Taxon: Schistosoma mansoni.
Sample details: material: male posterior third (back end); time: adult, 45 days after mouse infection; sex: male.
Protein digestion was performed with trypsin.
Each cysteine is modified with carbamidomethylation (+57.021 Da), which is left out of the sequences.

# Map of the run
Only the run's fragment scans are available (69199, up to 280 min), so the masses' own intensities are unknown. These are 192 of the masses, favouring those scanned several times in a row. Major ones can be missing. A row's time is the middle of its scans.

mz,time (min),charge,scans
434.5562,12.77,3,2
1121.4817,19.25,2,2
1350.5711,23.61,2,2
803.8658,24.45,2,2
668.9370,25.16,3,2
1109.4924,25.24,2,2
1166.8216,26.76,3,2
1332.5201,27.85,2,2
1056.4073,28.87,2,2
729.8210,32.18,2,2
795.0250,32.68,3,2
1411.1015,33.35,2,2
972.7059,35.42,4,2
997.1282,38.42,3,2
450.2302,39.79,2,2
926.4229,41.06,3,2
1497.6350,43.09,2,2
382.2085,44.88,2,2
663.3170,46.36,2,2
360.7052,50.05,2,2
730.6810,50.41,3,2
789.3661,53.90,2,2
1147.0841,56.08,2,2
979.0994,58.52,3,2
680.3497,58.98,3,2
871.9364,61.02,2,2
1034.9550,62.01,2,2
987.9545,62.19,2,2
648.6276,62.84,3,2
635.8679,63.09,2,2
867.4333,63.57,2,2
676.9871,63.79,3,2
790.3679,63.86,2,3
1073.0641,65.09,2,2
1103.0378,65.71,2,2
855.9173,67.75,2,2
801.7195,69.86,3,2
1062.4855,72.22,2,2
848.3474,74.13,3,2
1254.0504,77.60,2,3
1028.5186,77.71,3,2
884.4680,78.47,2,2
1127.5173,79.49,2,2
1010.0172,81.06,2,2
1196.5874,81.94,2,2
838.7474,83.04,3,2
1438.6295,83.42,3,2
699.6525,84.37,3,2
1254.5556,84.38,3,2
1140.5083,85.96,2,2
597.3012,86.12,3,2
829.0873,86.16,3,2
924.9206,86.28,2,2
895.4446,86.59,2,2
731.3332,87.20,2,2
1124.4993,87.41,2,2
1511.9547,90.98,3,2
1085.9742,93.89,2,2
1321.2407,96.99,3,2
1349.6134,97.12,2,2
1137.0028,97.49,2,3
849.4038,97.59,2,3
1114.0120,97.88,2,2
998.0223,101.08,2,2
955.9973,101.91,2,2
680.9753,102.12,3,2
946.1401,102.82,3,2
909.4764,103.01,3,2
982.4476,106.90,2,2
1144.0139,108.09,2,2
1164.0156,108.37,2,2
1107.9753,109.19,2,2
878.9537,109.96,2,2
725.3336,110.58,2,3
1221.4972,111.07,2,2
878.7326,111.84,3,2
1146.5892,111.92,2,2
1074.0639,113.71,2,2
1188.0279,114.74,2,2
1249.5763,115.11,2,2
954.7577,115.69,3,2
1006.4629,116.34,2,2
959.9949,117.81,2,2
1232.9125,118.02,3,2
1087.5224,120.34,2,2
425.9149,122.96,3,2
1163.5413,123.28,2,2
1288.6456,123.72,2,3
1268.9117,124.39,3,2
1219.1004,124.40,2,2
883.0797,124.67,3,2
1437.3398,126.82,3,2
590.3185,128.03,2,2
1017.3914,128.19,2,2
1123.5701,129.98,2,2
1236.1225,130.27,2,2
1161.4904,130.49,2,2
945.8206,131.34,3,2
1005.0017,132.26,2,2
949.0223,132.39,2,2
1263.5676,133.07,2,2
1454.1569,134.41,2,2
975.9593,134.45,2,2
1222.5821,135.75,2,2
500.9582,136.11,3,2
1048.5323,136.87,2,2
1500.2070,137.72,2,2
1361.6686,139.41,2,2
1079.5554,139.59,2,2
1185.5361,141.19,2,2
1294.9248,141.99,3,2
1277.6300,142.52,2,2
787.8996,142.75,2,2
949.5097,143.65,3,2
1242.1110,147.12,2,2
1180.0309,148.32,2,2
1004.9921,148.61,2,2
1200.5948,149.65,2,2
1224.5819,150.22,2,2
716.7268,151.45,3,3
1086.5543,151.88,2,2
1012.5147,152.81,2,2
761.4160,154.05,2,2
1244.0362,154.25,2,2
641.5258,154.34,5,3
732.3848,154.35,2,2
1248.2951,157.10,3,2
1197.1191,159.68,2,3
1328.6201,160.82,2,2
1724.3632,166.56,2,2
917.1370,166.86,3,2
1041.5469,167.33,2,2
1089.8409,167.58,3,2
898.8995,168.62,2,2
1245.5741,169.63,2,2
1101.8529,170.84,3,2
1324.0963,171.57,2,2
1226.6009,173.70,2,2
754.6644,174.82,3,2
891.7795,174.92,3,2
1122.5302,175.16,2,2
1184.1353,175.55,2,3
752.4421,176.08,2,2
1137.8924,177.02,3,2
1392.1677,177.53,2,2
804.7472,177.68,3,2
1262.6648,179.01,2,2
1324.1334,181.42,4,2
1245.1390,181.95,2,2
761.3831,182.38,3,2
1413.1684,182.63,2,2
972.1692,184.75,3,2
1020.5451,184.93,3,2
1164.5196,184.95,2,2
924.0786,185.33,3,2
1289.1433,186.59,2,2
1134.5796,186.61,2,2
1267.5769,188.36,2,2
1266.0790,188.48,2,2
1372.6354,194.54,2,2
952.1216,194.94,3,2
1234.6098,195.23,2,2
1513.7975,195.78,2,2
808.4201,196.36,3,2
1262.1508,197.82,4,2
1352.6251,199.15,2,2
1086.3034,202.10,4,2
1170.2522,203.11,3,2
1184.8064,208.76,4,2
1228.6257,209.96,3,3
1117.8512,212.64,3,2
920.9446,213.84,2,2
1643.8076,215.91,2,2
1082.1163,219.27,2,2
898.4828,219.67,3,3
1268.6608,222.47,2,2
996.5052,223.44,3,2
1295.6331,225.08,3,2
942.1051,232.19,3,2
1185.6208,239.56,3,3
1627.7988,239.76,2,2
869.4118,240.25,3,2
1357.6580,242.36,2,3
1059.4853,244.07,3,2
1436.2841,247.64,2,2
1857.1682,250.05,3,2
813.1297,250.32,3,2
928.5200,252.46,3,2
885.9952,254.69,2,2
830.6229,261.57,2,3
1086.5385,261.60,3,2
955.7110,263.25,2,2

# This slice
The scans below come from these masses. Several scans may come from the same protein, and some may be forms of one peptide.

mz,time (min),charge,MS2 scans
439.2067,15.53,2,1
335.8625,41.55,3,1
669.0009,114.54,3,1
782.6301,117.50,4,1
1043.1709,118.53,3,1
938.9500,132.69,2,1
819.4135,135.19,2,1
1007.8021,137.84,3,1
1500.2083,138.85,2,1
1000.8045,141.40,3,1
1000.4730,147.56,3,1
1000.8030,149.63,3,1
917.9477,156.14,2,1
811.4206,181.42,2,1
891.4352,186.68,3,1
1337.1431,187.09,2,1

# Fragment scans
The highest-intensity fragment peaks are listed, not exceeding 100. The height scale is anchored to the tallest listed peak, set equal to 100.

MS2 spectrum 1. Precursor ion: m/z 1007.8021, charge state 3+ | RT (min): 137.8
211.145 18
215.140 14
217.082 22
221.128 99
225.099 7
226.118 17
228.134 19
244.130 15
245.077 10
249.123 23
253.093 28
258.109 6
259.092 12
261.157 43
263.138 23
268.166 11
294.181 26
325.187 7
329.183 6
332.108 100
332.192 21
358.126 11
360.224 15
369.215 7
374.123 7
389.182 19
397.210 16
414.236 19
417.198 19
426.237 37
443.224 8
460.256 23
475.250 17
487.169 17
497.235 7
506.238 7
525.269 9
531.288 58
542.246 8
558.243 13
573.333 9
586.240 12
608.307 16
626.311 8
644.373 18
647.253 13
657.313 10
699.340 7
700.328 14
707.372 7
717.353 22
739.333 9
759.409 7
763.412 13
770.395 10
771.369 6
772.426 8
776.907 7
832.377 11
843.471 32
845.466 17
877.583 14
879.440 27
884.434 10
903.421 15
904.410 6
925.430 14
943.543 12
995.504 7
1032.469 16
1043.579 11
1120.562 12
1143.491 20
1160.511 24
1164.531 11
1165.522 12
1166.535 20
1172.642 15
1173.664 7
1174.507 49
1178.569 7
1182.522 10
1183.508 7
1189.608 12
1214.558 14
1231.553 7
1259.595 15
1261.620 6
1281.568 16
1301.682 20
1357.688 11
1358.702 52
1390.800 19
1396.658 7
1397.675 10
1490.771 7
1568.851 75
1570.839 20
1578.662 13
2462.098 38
Proposed sequence: TFPTINPTTEEVICHVQEADQNDVNK plus a sodium ion in place of a proton (+21.982 Da), site not determined (90%)
Ion assignments:
ion	m/z
y2 +NK	261.157
y3 +V	360.224
y4 +D	475.250
y6 +QN	717.353
y7 +D	832.377
y8 +A	903.421
y9 +E	1032.469
y10 +Q	1160.511
y11 +V	1259.595
y12 +H	1396.658
y20^2	1174.507
y21 +N	2462.098
y21^2	1231.553
b2 +TF	249.123
y2-NH3	244.130
y6-H2O	699.340
y6-NH3	700.328
y10-NH3	1143.491
y20-H2O^2	1165.522
b6-NH3	657.313
a2	221.128
int INP	325.187
int TIN	329.183
int PTIN	426.237

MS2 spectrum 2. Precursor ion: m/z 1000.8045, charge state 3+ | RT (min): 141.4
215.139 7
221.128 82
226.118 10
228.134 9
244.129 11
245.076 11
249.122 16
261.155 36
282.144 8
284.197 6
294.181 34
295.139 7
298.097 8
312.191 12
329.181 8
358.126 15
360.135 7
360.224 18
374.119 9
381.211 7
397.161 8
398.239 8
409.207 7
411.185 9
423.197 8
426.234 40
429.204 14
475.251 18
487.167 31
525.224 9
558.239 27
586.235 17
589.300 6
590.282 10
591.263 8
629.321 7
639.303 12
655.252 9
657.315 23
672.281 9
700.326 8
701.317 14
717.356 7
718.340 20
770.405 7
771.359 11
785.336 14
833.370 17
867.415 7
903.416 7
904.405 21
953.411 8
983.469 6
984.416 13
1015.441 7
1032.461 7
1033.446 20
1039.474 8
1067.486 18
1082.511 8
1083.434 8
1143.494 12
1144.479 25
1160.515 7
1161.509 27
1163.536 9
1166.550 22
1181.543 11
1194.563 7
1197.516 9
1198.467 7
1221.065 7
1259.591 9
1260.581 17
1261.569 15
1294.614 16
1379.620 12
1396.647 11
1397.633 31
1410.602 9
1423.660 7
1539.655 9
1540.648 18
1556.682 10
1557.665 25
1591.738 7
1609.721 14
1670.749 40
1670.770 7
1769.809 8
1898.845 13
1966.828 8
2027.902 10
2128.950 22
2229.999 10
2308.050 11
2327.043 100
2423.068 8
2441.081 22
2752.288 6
Against scan 1, this peptide measures about 20.99 Da lighter. The peaks in common include scan 1's b2, y2, y3 and y4. Moved by the same mass, divided by the ion's charge: scan 1's y21 to 2441.081, y21^2 to 1221.065.
Proposed sequence: TFPTINPTTEEVICHVQEADQN(deam)DVNK (95%)
Ion assignments:
ion	m/z
y2 +NK	261.155
y3 +V	360.224
y4 +D	475.251
y5 +N(deam)	590.282
y6 +Q	718.340
y7 +D	833.370
y8 +A	904.405
y9 +E	1033.446
y10 +Q	1161.509
y11 +V	1260.581
y12 +H	1397.633
y13 +C	1557.665
y14 +I	1670.749
y15 +V	1769.809
y16 +E	1898.845
y17 +E	2027.902
y18 +T	2128.950
y19 +T	2229.999
y20 +P	2327.043
y21 +N	2441.081
y21^2	1221.065
y24 +PTI	2752.288
b2 +TF	249.122
y2-NH3	244.129
y6-H2O	700.326
y6-NH3	701.317
y9-H2O	1015.441
y10-H2O	1143.494
y10-NH3	1144.479
y12-H2O	1379.620
y13-H2O	1539.655
y13-NH3	1540.648
y21-H2O	2423.068
b6-NH3	657.315
a2	221.128
int TI	215.139
int IN	228.134
int PTI-H2O	294.181
int CH	298.097
int PTI	312.191
int TIN	329.181
int ICH	411.185
int PTIN	426.234
int CHVQ	525.224
int PTTEE	558.239

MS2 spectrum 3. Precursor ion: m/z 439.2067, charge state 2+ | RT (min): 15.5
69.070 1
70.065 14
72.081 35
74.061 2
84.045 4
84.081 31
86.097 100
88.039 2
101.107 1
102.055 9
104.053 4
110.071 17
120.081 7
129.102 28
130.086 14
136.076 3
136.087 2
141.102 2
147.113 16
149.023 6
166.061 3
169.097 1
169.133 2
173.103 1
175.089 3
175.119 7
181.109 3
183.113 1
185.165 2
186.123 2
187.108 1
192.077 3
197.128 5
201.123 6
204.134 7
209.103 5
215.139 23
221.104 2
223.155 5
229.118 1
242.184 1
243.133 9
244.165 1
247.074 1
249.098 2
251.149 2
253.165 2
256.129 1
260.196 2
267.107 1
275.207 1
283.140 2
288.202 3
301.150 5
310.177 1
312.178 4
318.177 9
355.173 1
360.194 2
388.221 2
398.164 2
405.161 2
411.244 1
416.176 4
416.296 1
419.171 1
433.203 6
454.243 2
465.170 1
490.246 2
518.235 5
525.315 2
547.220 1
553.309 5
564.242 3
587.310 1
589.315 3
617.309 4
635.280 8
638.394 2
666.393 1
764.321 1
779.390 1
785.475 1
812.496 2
Proposed sequence: LEAMDNGK (99%)
Ion assignments:
ion	m/z
y1 +K	147.113
y2 +G	204.134
y3 +N	318.177
y4 +D	433.203
y5 +M	564.242
y6 +A	635.280
y7 +E	764.321
b2 +LE	243.133
y1-H2O	129.102
y1-NH3	130.086
y2-H2O	186.123
y2-NH3	187.108
y3-NH3	301.150
y4-NH3	416.176
y5-NH3	547.220
a2	215.139
int MD	247.074
imm E-H2O	84.045
imm K-NH3	84.081
imm L/I	86.097
imm D	88.039
imm K	101.107
imm E	102.055
imm M	104.053

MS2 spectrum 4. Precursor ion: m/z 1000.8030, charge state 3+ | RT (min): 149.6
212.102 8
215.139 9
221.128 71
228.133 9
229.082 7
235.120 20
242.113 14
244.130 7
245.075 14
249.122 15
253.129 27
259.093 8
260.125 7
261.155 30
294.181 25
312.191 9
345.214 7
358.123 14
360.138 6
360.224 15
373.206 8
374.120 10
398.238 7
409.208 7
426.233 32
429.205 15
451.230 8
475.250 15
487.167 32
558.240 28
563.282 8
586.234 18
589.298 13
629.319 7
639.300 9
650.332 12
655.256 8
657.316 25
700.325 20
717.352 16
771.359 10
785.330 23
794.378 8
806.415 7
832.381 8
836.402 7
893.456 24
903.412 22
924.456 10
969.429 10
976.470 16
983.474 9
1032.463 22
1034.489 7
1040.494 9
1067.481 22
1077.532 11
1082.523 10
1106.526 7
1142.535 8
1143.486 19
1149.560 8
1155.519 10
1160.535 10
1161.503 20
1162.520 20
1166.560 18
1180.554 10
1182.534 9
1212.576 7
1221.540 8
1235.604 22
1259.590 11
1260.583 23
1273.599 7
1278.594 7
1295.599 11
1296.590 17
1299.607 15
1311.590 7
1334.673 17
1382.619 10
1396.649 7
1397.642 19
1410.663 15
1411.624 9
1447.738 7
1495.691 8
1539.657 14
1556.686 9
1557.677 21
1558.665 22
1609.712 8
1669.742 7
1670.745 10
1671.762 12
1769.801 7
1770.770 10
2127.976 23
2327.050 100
Same precursor as scan 2, but 8 min later. A modification may sit on another residue here, which would move the fragments between the two sites. Shared peaks include that scan's y4, y10, y11, y12, y13, y14, y15 and y20.
Proposed sequence: TFPTINPTTEEVICHVQ(deam)EADQNDVNK (70%); or TFPTIN(deam)PTTEEVICHVQEADQNDVNK (10%); or TFPTINPTTEEVICHVQEADQNDVNK at M+1 (10%)
Ion assignments for the leading candidate:
ion	m/z
y2 +NK	261.155
y3 +V	360.224
y4 +D	475.250
y5 +N	589.298
y6 +Q	717.352
y7 +D	832.381
y8 +A	903.412
y9 +E	1032.463
y10 +Q(deam)	1161.503
y11 +V	1260.583
y12 +H	1397.642
y13 +C	1557.677
y14 +I	1670.745
y15 +V	1769.801
y20	2327.050
b2 +TF	249.122
b20^2	1142.535
y2-NH3	244.130
y6-NH3	700.325
y10-H2O	1143.486
y13-H2O	1539.657
y20-NH3^2	1155.519
b4-H2O	429.205
b6-NH3	657.316
b17-NH3^2	976.470
b18-H2O^2	1040.494
a2	221.128
int PTI-H2O	294.181
int PTI	312.191
int TEE	360.138
int PTIN	426.233
int PTTEE	558.240
y14 isotope	1671.762

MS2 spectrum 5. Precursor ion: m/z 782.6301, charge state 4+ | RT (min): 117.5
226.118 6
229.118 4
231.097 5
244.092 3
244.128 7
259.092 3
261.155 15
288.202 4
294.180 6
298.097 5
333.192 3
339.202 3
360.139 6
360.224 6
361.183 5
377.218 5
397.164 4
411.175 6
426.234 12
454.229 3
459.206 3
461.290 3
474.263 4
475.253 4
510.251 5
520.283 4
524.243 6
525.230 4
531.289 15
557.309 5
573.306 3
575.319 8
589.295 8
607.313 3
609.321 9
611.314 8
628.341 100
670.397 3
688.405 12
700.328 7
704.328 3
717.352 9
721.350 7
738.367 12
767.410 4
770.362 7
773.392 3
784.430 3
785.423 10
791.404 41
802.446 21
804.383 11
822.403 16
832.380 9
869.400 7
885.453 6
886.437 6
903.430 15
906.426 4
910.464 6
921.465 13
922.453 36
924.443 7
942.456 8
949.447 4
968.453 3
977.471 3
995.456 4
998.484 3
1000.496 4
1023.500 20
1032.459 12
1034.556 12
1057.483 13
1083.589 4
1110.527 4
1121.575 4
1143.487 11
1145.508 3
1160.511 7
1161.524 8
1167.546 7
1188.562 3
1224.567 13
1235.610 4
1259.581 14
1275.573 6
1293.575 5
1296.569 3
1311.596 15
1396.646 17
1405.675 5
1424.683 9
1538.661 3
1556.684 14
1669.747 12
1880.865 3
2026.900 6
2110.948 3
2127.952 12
Relative to scan 1, the neutral mass is about 106.11 Da heavier. Shared peaks include scan 1's y4, y6, y7, y8, y9, y10, y11 and y12.
Proposed sequence: KTFPTINPTTEEVICHVQEADQNDVNK (99%)
Ion assignments:
ion	m/z
y2 +NK	261.155
y3 +V	360.224
y4 +D	475.253
y5 +N	589.295
y6 +Q	717.352
y7 +D	832.380
y8 +A	903.430
y9 +E	1032.459
y10 +Q	1160.511
y11 +V	1259.581
y12 +H	1396.646
y13 +C	1556.684
y14 +I	1669.747
y16^2 +EV	949.447
y17 +E	2026.900
y18 +T	2127.952
b3 +KTF	377.218
b4 +P	474.263
b5 +T	575.319
b6 +I	688.405
b7 +N	802.446
b21^3	804.383
y2-NH3	244.128
y6-NH3	700.328
y10-NH3	1143.487
y13-H2O	1538.661
y16-NH3	1880.865
y18-NH3	2110.948
b5-H2O	557.309
b6-H2O	670.397
b7-H2O	784.430
b7-NH3	785.423
b10-H2O	1083.589
b11-NH3^2	607.313
b13-NH3^2	721.350
int TEE	360.139
int CHV	397.164
int PTIN	426.234
int TEEV	459.206
int VICH	510.251
y10 isotope	1161.524

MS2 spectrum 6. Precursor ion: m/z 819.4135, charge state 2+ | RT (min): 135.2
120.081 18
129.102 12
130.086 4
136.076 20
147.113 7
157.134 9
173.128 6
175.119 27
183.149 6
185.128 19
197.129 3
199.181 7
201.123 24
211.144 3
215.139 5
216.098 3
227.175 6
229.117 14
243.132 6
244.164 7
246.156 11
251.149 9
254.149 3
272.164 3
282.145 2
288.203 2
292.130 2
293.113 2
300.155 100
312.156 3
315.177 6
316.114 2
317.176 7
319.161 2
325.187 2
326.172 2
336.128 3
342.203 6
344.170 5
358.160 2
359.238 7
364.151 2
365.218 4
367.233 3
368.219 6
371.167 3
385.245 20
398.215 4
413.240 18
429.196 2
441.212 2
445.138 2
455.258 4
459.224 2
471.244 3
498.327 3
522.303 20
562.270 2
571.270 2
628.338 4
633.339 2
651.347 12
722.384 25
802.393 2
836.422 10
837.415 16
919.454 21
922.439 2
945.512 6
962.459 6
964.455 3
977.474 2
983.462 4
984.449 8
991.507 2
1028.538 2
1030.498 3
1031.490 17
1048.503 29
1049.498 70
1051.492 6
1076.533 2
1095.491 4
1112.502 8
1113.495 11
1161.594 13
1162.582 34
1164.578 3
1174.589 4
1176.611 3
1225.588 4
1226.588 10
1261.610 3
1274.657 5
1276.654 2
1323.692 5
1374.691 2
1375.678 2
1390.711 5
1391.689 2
Proposed sequence: LADLIEM(ox)NAEYIAR (99%)
Ion assignments:
ion	m/z
y1 +R	175.119
y2 +A	246.156
y3 +I	359.238
y4 +Y	522.303
y5 +E	651.347
y6 +A	722.384
y7 +N	836.422
y8 +M(ox)	983.462
y9 +E	1112.502
y10 +I	1225.588
b2 +LA	185.128
b3 +D	300.155
b4 +L	413.240
y5-H2O	633.339
y9-CH4SO	1048.503
y10-CH4SO	1161.594
b3-H2O	282.145
a2	157.134
a3	272.164
a4	385.245
int DLI	342.203
int AEY	364.151
int DLIE	471.244
imm Y	136.076

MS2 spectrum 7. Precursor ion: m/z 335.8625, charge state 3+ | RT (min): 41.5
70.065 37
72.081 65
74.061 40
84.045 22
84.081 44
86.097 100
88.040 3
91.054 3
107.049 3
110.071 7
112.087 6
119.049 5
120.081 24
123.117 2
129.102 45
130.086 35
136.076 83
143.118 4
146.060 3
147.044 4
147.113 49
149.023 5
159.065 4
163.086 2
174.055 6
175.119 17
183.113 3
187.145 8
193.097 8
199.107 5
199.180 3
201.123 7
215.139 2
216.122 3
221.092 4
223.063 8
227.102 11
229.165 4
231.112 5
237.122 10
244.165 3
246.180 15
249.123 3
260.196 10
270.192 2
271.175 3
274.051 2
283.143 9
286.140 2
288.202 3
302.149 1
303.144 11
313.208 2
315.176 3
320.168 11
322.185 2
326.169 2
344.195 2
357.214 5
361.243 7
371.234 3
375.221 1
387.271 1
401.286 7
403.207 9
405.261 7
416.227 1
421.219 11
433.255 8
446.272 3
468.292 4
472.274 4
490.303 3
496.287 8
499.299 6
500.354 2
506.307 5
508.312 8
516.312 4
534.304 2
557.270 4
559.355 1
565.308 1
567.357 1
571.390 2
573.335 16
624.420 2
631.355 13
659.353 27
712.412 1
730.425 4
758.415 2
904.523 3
Proposed sequence: TYRLPEVK (95%)
Ion assignments:
ion	m/z
y1 +K	147.113
y1^2	74.061
y2 +V	246.180
y3 +E	375.221
y4 +P	472.274
y6^2 +RL	371.234
y7 +Y	904.523
b3 +TYR	421.219
b4 +L	534.304
b5 +P	631.355
y1-H2O	129.102
y1-NH3	130.086
y3-H2O	357.214
b3-H2O	403.207
a2	237.122
a4	506.307
int PE-CO	199.107
int PE	227.102
int RL	270.192
int YR	320.168
int PEV	326.169
int YRL	433.255
int RLPE	496.287
imm P	70.065
imm V	72.081
imm E-H2O	84.045
imm K-NH3	84.081
imm L/I	86.097
imm R-NH3	112.087
imm Y	136.076

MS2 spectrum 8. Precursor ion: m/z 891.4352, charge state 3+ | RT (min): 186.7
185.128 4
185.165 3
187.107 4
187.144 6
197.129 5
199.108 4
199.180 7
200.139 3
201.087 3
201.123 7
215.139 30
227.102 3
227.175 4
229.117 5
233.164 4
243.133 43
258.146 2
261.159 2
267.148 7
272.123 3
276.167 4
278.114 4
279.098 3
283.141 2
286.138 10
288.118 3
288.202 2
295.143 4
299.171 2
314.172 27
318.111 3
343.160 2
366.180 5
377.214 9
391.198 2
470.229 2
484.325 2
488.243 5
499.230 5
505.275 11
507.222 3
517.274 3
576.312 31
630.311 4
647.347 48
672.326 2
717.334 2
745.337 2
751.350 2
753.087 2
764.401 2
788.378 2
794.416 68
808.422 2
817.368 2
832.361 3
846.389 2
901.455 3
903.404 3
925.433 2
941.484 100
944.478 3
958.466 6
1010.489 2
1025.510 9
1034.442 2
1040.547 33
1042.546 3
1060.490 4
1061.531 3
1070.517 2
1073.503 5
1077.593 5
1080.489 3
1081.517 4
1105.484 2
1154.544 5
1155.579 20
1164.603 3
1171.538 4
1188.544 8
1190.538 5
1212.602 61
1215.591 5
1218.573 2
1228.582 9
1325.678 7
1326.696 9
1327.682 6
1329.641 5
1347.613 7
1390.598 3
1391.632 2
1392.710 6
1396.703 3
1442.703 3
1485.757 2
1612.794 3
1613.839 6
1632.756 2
Proposed sequence: LEAMDN(deam)GKTVESALGDVFFAAQTTR (85%); or something else (15%)
Ion assignments:
ion	m/z
y2 +TR	276.167
y3 +T	377.214
y4 +Q	505.275
y5 +A	576.312
y6 +A	647.347
y7 +F	794.416
y8 +F	941.484
y9 +V	1040.547
y10 +D	1155.579
y11 +G	1212.602
y12 +L	1325.678
y13 +A	1396.703
y15 +ES	1612.794
y23^2	1215.591
b2 +LE	243.133
b3 +A	314.172
b10	1060.490
b13 +ESA	1347.613
b16 +LGD	1632.756
y4-NH3	488.243
y6-NH3	630.311
b11-H2O	1171.538
b14-H2O	1442.703
b23-NH3^2	1190.538
a2	215.139
int AL	185.128
int EA	201.087
int TV	201.123
int VE	229.117
int FF-CO	267.148
int GDV	272.123
int LGD	286.138
int ESA	288.118
int FF	295.143
int AMD	318.111
int FFA	366.180

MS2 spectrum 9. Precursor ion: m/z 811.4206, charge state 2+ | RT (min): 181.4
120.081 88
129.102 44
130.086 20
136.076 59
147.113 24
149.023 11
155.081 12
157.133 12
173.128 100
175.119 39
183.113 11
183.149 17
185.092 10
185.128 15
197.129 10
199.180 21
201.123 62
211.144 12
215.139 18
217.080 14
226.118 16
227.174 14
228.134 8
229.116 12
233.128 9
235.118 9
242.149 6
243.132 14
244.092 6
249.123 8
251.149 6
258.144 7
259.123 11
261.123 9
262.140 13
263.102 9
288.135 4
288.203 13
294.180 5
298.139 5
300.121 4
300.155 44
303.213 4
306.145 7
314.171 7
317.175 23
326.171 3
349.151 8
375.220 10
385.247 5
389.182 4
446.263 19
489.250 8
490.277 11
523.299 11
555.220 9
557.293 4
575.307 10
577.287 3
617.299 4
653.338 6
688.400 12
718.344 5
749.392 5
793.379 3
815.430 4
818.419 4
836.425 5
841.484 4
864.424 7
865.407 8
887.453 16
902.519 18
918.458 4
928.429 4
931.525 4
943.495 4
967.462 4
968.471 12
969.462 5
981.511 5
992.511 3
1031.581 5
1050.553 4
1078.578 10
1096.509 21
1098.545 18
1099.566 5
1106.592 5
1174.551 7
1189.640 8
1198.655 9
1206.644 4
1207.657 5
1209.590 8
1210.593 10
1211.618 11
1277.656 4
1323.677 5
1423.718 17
Compared with scan 6, the neutral mass is about 15.99 Da lighter. Shared peaks include that scan's b2, b3, y1 and y7. Moved by the same mass: scan 6's y8 to 967.462, y9 to 1096.509, y10 to 1209.590.
Proposed sequence: LADLIEMNAEYIAR (90%)
Ion assignments:
ion	m/z
y1 +R	175.119
y7	836.425
y8 +M	967.462
y9 +E	1096.509
y10 +I	1209.590
b2 +LA	185.128
b3 +D	300.155
y7-H2O	818.419
a2	157.133
imm Y	136.076
y10 isotope	1210.593

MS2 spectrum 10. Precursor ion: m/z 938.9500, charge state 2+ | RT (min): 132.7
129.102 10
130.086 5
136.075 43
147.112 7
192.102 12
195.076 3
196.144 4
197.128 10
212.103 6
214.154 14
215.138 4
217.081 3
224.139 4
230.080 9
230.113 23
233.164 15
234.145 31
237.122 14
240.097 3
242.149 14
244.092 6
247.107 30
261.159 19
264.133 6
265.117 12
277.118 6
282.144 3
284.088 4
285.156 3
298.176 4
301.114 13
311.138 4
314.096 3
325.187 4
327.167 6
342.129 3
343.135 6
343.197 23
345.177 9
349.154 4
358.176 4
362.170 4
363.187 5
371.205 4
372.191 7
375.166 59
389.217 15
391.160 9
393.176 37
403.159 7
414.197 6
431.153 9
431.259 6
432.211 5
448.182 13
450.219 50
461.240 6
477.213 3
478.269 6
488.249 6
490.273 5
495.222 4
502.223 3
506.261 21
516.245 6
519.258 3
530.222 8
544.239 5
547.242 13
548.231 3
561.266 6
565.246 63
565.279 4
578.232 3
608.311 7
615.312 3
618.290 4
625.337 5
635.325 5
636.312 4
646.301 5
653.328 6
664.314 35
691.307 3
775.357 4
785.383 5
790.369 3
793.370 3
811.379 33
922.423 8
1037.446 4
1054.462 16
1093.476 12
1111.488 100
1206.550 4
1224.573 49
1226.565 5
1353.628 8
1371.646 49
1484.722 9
Proposed sequence: YTQLFIGNEFVDSESK (99%)
Ion assignments:
ion	m/z
y1 +K	147.112
y2 +S	234.145
y3 +E	363.187
y4 +S	450.219
y5 +D	565.246
y6 +V	664.314
y7 +F	811.379
y9 +NE	1054.462
y10 +G	1111.488
y11 +I	1224.573
y12 +F	1371.646
y13 +L	1484.722
b2 +YT	265.117
b3 +Q	393.176
b4 +L	506.261
b5 +F	653.328
y1-H2O	129.102
y1-NH3	130.086
y3-H2O	345.177
y4-H2O	432.211
y6-H2O	646.301
y7-H2O	793.370
y9-NH3	1037.446
y10-H2O	1093.476
y12-H2O	1353.628
b2-H2O	247.107
b3-H2O	375.166
b4-H2O	488.249
a2	237.122
a4	478.269
a5	625.337
int TQ-H2O	212.103
int QL-CO	214.154
int SE	217.081
int TQ	230.113
int LF-CO	233.164
int QL	242.149
int NE	244.092
int LF	261.159
int EF	277.118
int IGN	285.156
int GNE	301.114
int TQL-H2O	325.187
int TQL	343.197
int FVD	362.170
int QLF	389.217
int NEF	391.160
int IGNE	414.197
int GNEF	448.182
imm Y	136.075

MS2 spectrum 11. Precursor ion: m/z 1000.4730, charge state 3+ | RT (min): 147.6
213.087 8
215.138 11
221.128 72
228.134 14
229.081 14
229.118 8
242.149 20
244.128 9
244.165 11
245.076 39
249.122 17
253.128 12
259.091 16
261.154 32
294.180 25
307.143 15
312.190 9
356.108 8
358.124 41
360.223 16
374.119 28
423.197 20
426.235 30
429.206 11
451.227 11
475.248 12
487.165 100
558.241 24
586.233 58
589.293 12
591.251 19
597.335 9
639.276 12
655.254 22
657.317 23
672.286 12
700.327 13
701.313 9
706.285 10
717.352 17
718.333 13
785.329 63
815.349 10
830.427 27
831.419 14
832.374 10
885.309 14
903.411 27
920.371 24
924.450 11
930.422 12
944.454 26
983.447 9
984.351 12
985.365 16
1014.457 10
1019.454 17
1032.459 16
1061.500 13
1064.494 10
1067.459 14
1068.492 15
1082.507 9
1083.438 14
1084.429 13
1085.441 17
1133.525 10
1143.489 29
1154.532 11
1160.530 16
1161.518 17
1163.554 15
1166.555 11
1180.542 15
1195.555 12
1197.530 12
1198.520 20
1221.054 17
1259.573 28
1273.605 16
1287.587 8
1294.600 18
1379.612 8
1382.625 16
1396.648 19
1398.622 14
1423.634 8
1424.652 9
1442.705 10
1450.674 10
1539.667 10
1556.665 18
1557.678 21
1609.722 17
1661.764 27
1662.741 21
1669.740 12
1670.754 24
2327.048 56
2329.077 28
Against scan 2, the neutral mass is about 0.99 Da lighter. The peaks in common include that scan's b2, y2, y3 and y4. Moved by the same mass: that scan's y5 to 589.293, y6 to 717.352, y7 to 832.374, y8 to 903.411, y9 to 1032.459.
Proposed sequence: TFPTINPTTEEVICHVQEADQNDVNK (99%)
Ion assignments:
ion	m/z
y2 +NK	261.154
y3 +V	360.223
y4 +D	475.248
y5 +N	589.293
y6 +Q	717.352
y7 +D	832.374
y8 +A	903.411
y9 +E	1032.459
y10 +Q	1160.530
y11 +V	1259.573
y12 +H	1396.648
y13 +C	1556.665
y14 +I	1669.740
y18^2	1064.494
b2 +TF	249.122
y2-NH3	244.128
y6-NH3	700.327
y7-NH3	815.349
y9-H2O	1014.457
y10-NH3	1143.489
y12-NH3	1379.612
y13-NH3	1539.667
y20-H2O^2	1154.532
b4-H2O	429.206
b6-NH3	657.317
b20-NH3^2	1133.525
b21-NH3^2	1197.530
a2	221.128
int PTI-H2O	294.180
int PTI	312.190
int PTIN	426.235
int PTTEE	558.241
y13 isotope	1557.678

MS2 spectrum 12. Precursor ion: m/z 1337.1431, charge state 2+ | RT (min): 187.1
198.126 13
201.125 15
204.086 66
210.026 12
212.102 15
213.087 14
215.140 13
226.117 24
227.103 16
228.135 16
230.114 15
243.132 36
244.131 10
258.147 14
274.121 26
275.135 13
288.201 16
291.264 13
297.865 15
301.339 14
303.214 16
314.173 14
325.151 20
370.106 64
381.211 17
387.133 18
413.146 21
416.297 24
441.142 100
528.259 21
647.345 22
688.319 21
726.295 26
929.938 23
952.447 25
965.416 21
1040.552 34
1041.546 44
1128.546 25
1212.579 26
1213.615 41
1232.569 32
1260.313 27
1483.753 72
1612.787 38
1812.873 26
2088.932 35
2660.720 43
Proposed sequence: LEAMDN(deam)GKTVESALGDVFFAAQTTR at M+1 (85%); or something else (15%)
Ion assignments:
ion	m/z
y6	647.345
y9 +VFF	1040.552
y11 +GD	1212.579
y14 +SAL	1483.753
y15 +E	1612.787
b2 +LE	243.132
b3 +A	314.173
a2	215.140

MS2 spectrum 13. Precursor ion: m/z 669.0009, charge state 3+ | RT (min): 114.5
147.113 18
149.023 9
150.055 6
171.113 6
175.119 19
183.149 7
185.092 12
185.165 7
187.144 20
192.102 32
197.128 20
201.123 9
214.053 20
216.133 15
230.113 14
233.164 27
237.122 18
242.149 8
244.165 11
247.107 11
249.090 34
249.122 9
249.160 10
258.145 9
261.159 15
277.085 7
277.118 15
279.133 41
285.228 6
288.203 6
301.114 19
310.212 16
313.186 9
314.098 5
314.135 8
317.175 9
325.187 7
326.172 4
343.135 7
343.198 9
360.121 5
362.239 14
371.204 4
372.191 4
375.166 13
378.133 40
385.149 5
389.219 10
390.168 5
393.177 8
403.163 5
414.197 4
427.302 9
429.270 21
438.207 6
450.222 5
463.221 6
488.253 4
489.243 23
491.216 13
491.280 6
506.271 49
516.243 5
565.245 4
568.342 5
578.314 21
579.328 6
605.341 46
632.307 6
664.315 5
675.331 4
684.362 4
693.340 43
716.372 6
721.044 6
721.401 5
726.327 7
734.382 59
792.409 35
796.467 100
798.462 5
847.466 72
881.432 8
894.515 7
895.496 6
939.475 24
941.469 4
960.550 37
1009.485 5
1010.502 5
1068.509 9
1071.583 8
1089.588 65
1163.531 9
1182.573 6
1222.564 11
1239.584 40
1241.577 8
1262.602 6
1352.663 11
Against scan 10, this peptide measures about 128.10 Da heavier. The peaks in common include that scan's b3 and y1. Shifted by that mass: that scan's y2 to 362.239 (y3 here), y3 to 491.280 (y4 here), y4 to 578.314 (y5 here), y5 to 693.340 (y6 here), y6 to 792.409 (y7 here).
Proposed sequence: YTQLFIGNEFVDSESKK (99%)
Ion assignments:
ion	m/z
y1 +K	147.113
y3 +SK	362.239
y4 +E	491.280
y5 +S	578.314
y6 +D	693.340
y7 +V	792.409
y8 +F	939.475
y10 +NE	1182.573
y11 +G	1239.584
y12 +I	1352.663
b3 +YTQ	393.177
y6-H2O	675.331
y11-NH3	1222.564
b2-H2O	247.107
b3-H2O	375.166
b4-H2O	488.253
a2	237.122
int GNE	301.114
int TQL-H2O	325.187
int TQL	343.198
int QLF	389.219
int IGNE	414.197
int EFVD	491.216

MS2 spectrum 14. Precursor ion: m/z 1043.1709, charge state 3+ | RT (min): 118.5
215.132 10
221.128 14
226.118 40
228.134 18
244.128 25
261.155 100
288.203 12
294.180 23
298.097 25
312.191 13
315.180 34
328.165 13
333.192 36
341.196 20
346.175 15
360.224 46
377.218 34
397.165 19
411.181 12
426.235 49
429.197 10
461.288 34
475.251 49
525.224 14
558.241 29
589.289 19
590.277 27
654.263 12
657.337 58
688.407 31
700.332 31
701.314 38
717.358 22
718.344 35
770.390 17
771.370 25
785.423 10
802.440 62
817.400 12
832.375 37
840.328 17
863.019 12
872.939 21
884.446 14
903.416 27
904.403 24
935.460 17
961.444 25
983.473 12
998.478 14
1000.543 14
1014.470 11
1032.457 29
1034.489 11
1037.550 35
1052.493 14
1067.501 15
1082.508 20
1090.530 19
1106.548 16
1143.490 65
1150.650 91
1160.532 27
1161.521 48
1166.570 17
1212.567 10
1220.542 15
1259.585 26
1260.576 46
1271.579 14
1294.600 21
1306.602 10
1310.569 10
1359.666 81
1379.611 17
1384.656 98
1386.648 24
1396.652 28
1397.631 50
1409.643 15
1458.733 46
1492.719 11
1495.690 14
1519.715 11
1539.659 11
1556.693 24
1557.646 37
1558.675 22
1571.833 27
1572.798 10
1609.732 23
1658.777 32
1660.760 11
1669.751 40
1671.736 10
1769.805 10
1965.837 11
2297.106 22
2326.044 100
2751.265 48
Same neutral mass as scan 5, in a different charge state. Shared peaks include that scan's y7, y8, y9, y10, y11, y12, y13 and y14.
Proposed sequence: KTFPTINPTTEEVICHVQEADQNDVNK (99%)
Ion assignments:
ion	m/z
y2 +NK	261.155
y3 +V	360.224
y4 +D	475.251
y5 +N	589.289
y6 +Q	717.358
y7 +D	832.375
y8 +A	903.416
y9 +E	1032.457
y10 +Q	1160.532
y11 +V	1259.585
y12 +H	1396.652
y13 +C	1556.693
y14 +I	1669.751
y20	2326.044
y21^2 +N	1220.542
y24 +PTI	2751.265
b3 +KTF	377.218
b6 +PTI	688.407
b7 +N	802.440
b9 +PT	1000.543
b12 +TEE	1359.666
b13 +V	1458.733
b14 +I	1571.833
b24^2	1384.656
y2-NH3	244.128
y6-NH3	700.332
y10-NH3	1143.490
y12-NH3	1379.611
y13-NH3	1539.659
b7-NH3	785.423
int IN	228.134
int PTI-H2O	294.180
int CH	298.097
int PTI	312.191
int TFP-H2O	328.165
int TFP	346.175
int CHV	397.165
int ICH	411.181
int PTIN	426.235
int PTTE	429.197
int CHVQ	525.224
int PTTEE	558.241

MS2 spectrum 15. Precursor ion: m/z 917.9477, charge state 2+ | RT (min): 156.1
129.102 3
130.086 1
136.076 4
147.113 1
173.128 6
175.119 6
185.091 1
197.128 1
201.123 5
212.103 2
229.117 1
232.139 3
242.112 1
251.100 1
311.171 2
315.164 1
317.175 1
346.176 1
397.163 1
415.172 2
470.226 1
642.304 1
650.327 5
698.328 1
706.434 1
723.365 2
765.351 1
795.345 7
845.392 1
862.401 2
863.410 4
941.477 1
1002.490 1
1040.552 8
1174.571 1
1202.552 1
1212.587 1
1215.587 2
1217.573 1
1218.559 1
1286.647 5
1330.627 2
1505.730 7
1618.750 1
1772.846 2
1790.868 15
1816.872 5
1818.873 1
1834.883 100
Proposed sequence: TVESALGDVFFAAQTTR + a sodium ion in place of a proton (+21.982 Da) (site open) (40%); or something else (60%)
Ion assignments:
ion	m/z
y1 +R	175.119
y8	941.477
y9 +V	1040.552
y14	1505.730
b2 +TV	201.123
b8	795.345
b13	1330.627
b5-H2O	470.226
a2	173.128
prec	1834.883

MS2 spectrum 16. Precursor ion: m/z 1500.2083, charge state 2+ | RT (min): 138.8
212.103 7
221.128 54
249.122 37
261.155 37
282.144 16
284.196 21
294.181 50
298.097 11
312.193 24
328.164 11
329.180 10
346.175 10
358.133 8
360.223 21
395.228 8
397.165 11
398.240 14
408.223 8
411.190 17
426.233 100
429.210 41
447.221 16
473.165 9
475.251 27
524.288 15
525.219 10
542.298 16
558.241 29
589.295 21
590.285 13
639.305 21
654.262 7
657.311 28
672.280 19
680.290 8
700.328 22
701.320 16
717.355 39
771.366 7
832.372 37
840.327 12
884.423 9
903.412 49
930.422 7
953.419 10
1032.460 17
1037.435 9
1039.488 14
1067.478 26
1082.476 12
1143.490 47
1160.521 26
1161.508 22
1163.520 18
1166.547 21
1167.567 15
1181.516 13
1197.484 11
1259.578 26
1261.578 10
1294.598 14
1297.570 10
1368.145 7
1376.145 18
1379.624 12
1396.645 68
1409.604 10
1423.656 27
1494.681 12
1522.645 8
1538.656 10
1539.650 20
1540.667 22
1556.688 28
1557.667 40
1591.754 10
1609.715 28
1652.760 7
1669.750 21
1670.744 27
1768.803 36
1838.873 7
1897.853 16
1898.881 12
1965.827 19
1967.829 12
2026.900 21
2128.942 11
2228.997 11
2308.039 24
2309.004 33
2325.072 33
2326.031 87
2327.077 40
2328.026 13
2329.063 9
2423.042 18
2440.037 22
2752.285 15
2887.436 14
Same neutral mass as scan 11, at another charge, but 9 min earlier. The peaks in common include that scan's y7, y8, y9, y10, y11, y12, y13 and y14.
Proposed sequence: TFPTINPTTEEVICHVQEADQNDVNK (99%)
Ion assignments:
ion	m/z
y2 +NK	261.155
y3 +V	360.223
y4 +D	475.251
y5 +N	589.295
y6 +Q	717.355
y7 +D	832.372
y8 +A	903.412
y9 +E	1032.460
y10 +Q	1160.521
y11 +V	1259.578
y12 +H	1396.645
y13 +C	1556.688
y14 +I	1669.750
y15 +V	1768.803
y16 +E	1897.853
y17 +E	2026.900
y19 +TT	2228.997
y20 +P	2326.031
y20^2	1163.520
y24^2	1376.145
b2 +TF	249.122
b3 +P	346.175
b4 +T	447.221
y6-NH3	700.328
y10-NH3	1143.490
y12-NH3	1379.624
y13-H2O	1538.656
y13-NH3	1539.650
y14-NH3	1652.760
y20-H2O	2308.039
y20-NH3	2309.004
y21-NH3	2423.042
b3-H2O	328.164
b4-H2O	429.210
b5-H2O	542.298
a2	221.128
int NP	212.103
int PTI-H2O	294.181
int CH	298.097
int PTI	312.193
int TIN	329.180
int DQN	358.133
int CHV	397.165
int PTIN	426.233
int CHVQ	525.219
int PTTEE	558.241
y13-NH3 isotope	1540.667
y14 isotope	1670.744

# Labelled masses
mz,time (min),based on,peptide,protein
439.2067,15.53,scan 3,LEAMDNGK,"Aldehyde dehydrogenase,putative (G4LWI3)"
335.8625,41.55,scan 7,TYRLPEVK,"Aldehyde dehydrogenase,putative (G4LWI3)"
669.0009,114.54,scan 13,YTQLFIGNEFVDSESKK,"Aldehyde dehydrogenase,putative (G4LWI3)"
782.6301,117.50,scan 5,KTFPTINPTTEEVICHVQEADQNDVNK,"Aldehyde dehydrogenase,putative (G4LWI3)"
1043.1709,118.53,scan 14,KTFPTINPTTEEVICHVQEADQNDVNK,"Aldehyde dehydrogenase,putative (G4LWI3)"
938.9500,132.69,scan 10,YTQLFIGNEFVDSESK,"Aldehyde dehydrogenase,putative (G4LWI3)"
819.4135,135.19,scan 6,LADLIEM(ox)NAEYIAR,"Aldehyde dehydrogenase,putative (G4LWI3)"
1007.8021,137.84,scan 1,"TFPTINPTTEEVICHVQEADQNDVNK, carrying a sodium ion in place of a proton (+21.982 Da) at an undetermined site","Aldehyde dehydrogenase,putative (G4LWI3)"
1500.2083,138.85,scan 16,TFPTINPTTEEVICHVQEADQNDVNK,"Aldehyde dehydrogenase,putative (G4LWI3)"
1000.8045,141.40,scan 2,TFPTINPTTEEVICHVQEADQN(deam)DVNK,"Aldehyde dehydrogenase,putative (G4LWI3)"
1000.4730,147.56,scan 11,TFPTINPTTEEVICHVQEADQNDVNK,"Aldehyde dehydrogenase,putative (G4LWI3)"
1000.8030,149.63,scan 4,TFPTINPTTEEVICHVQ(deam)EADQNDVNK (modification uncertain),"Aldehyde dehydrogenase,putative (G4LWI3)"
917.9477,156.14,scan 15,"TVESALGDVFFAAQTTR and a sodium ion in place of a proton (+21.982 Da), position not fixed by the fragments (only a guess)","Aldehyde dehydrogenase,putative (G4LWI3), if the peptide is right"
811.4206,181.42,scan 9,LADLIEMNAEYIAR,"Aldehyde dehydrogenase,putative (G4LWI3)"
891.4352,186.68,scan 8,LEAMDN(deam)GKTVESALGDVFFAAQTTR,"Aldehyde dehydrogenase,putative (G4LWI3)"
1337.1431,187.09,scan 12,LEAMDN(deam)GKTVESALGDVFFAAQTTR at M+1,"Aldehyde dehydrogenase,putative (G4LWI3)"

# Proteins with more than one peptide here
- Scans 1, 2, 3, 4, 5, 6, 7, 8, 9, 10, 11, 12, 13, 14 and 16: 8 peptides of Aldehyde dehydrogenase,putative (G4LWI3). These scans cover residues 4-54 and 84-122 of its 491 residues. Scan 15 may belong here too.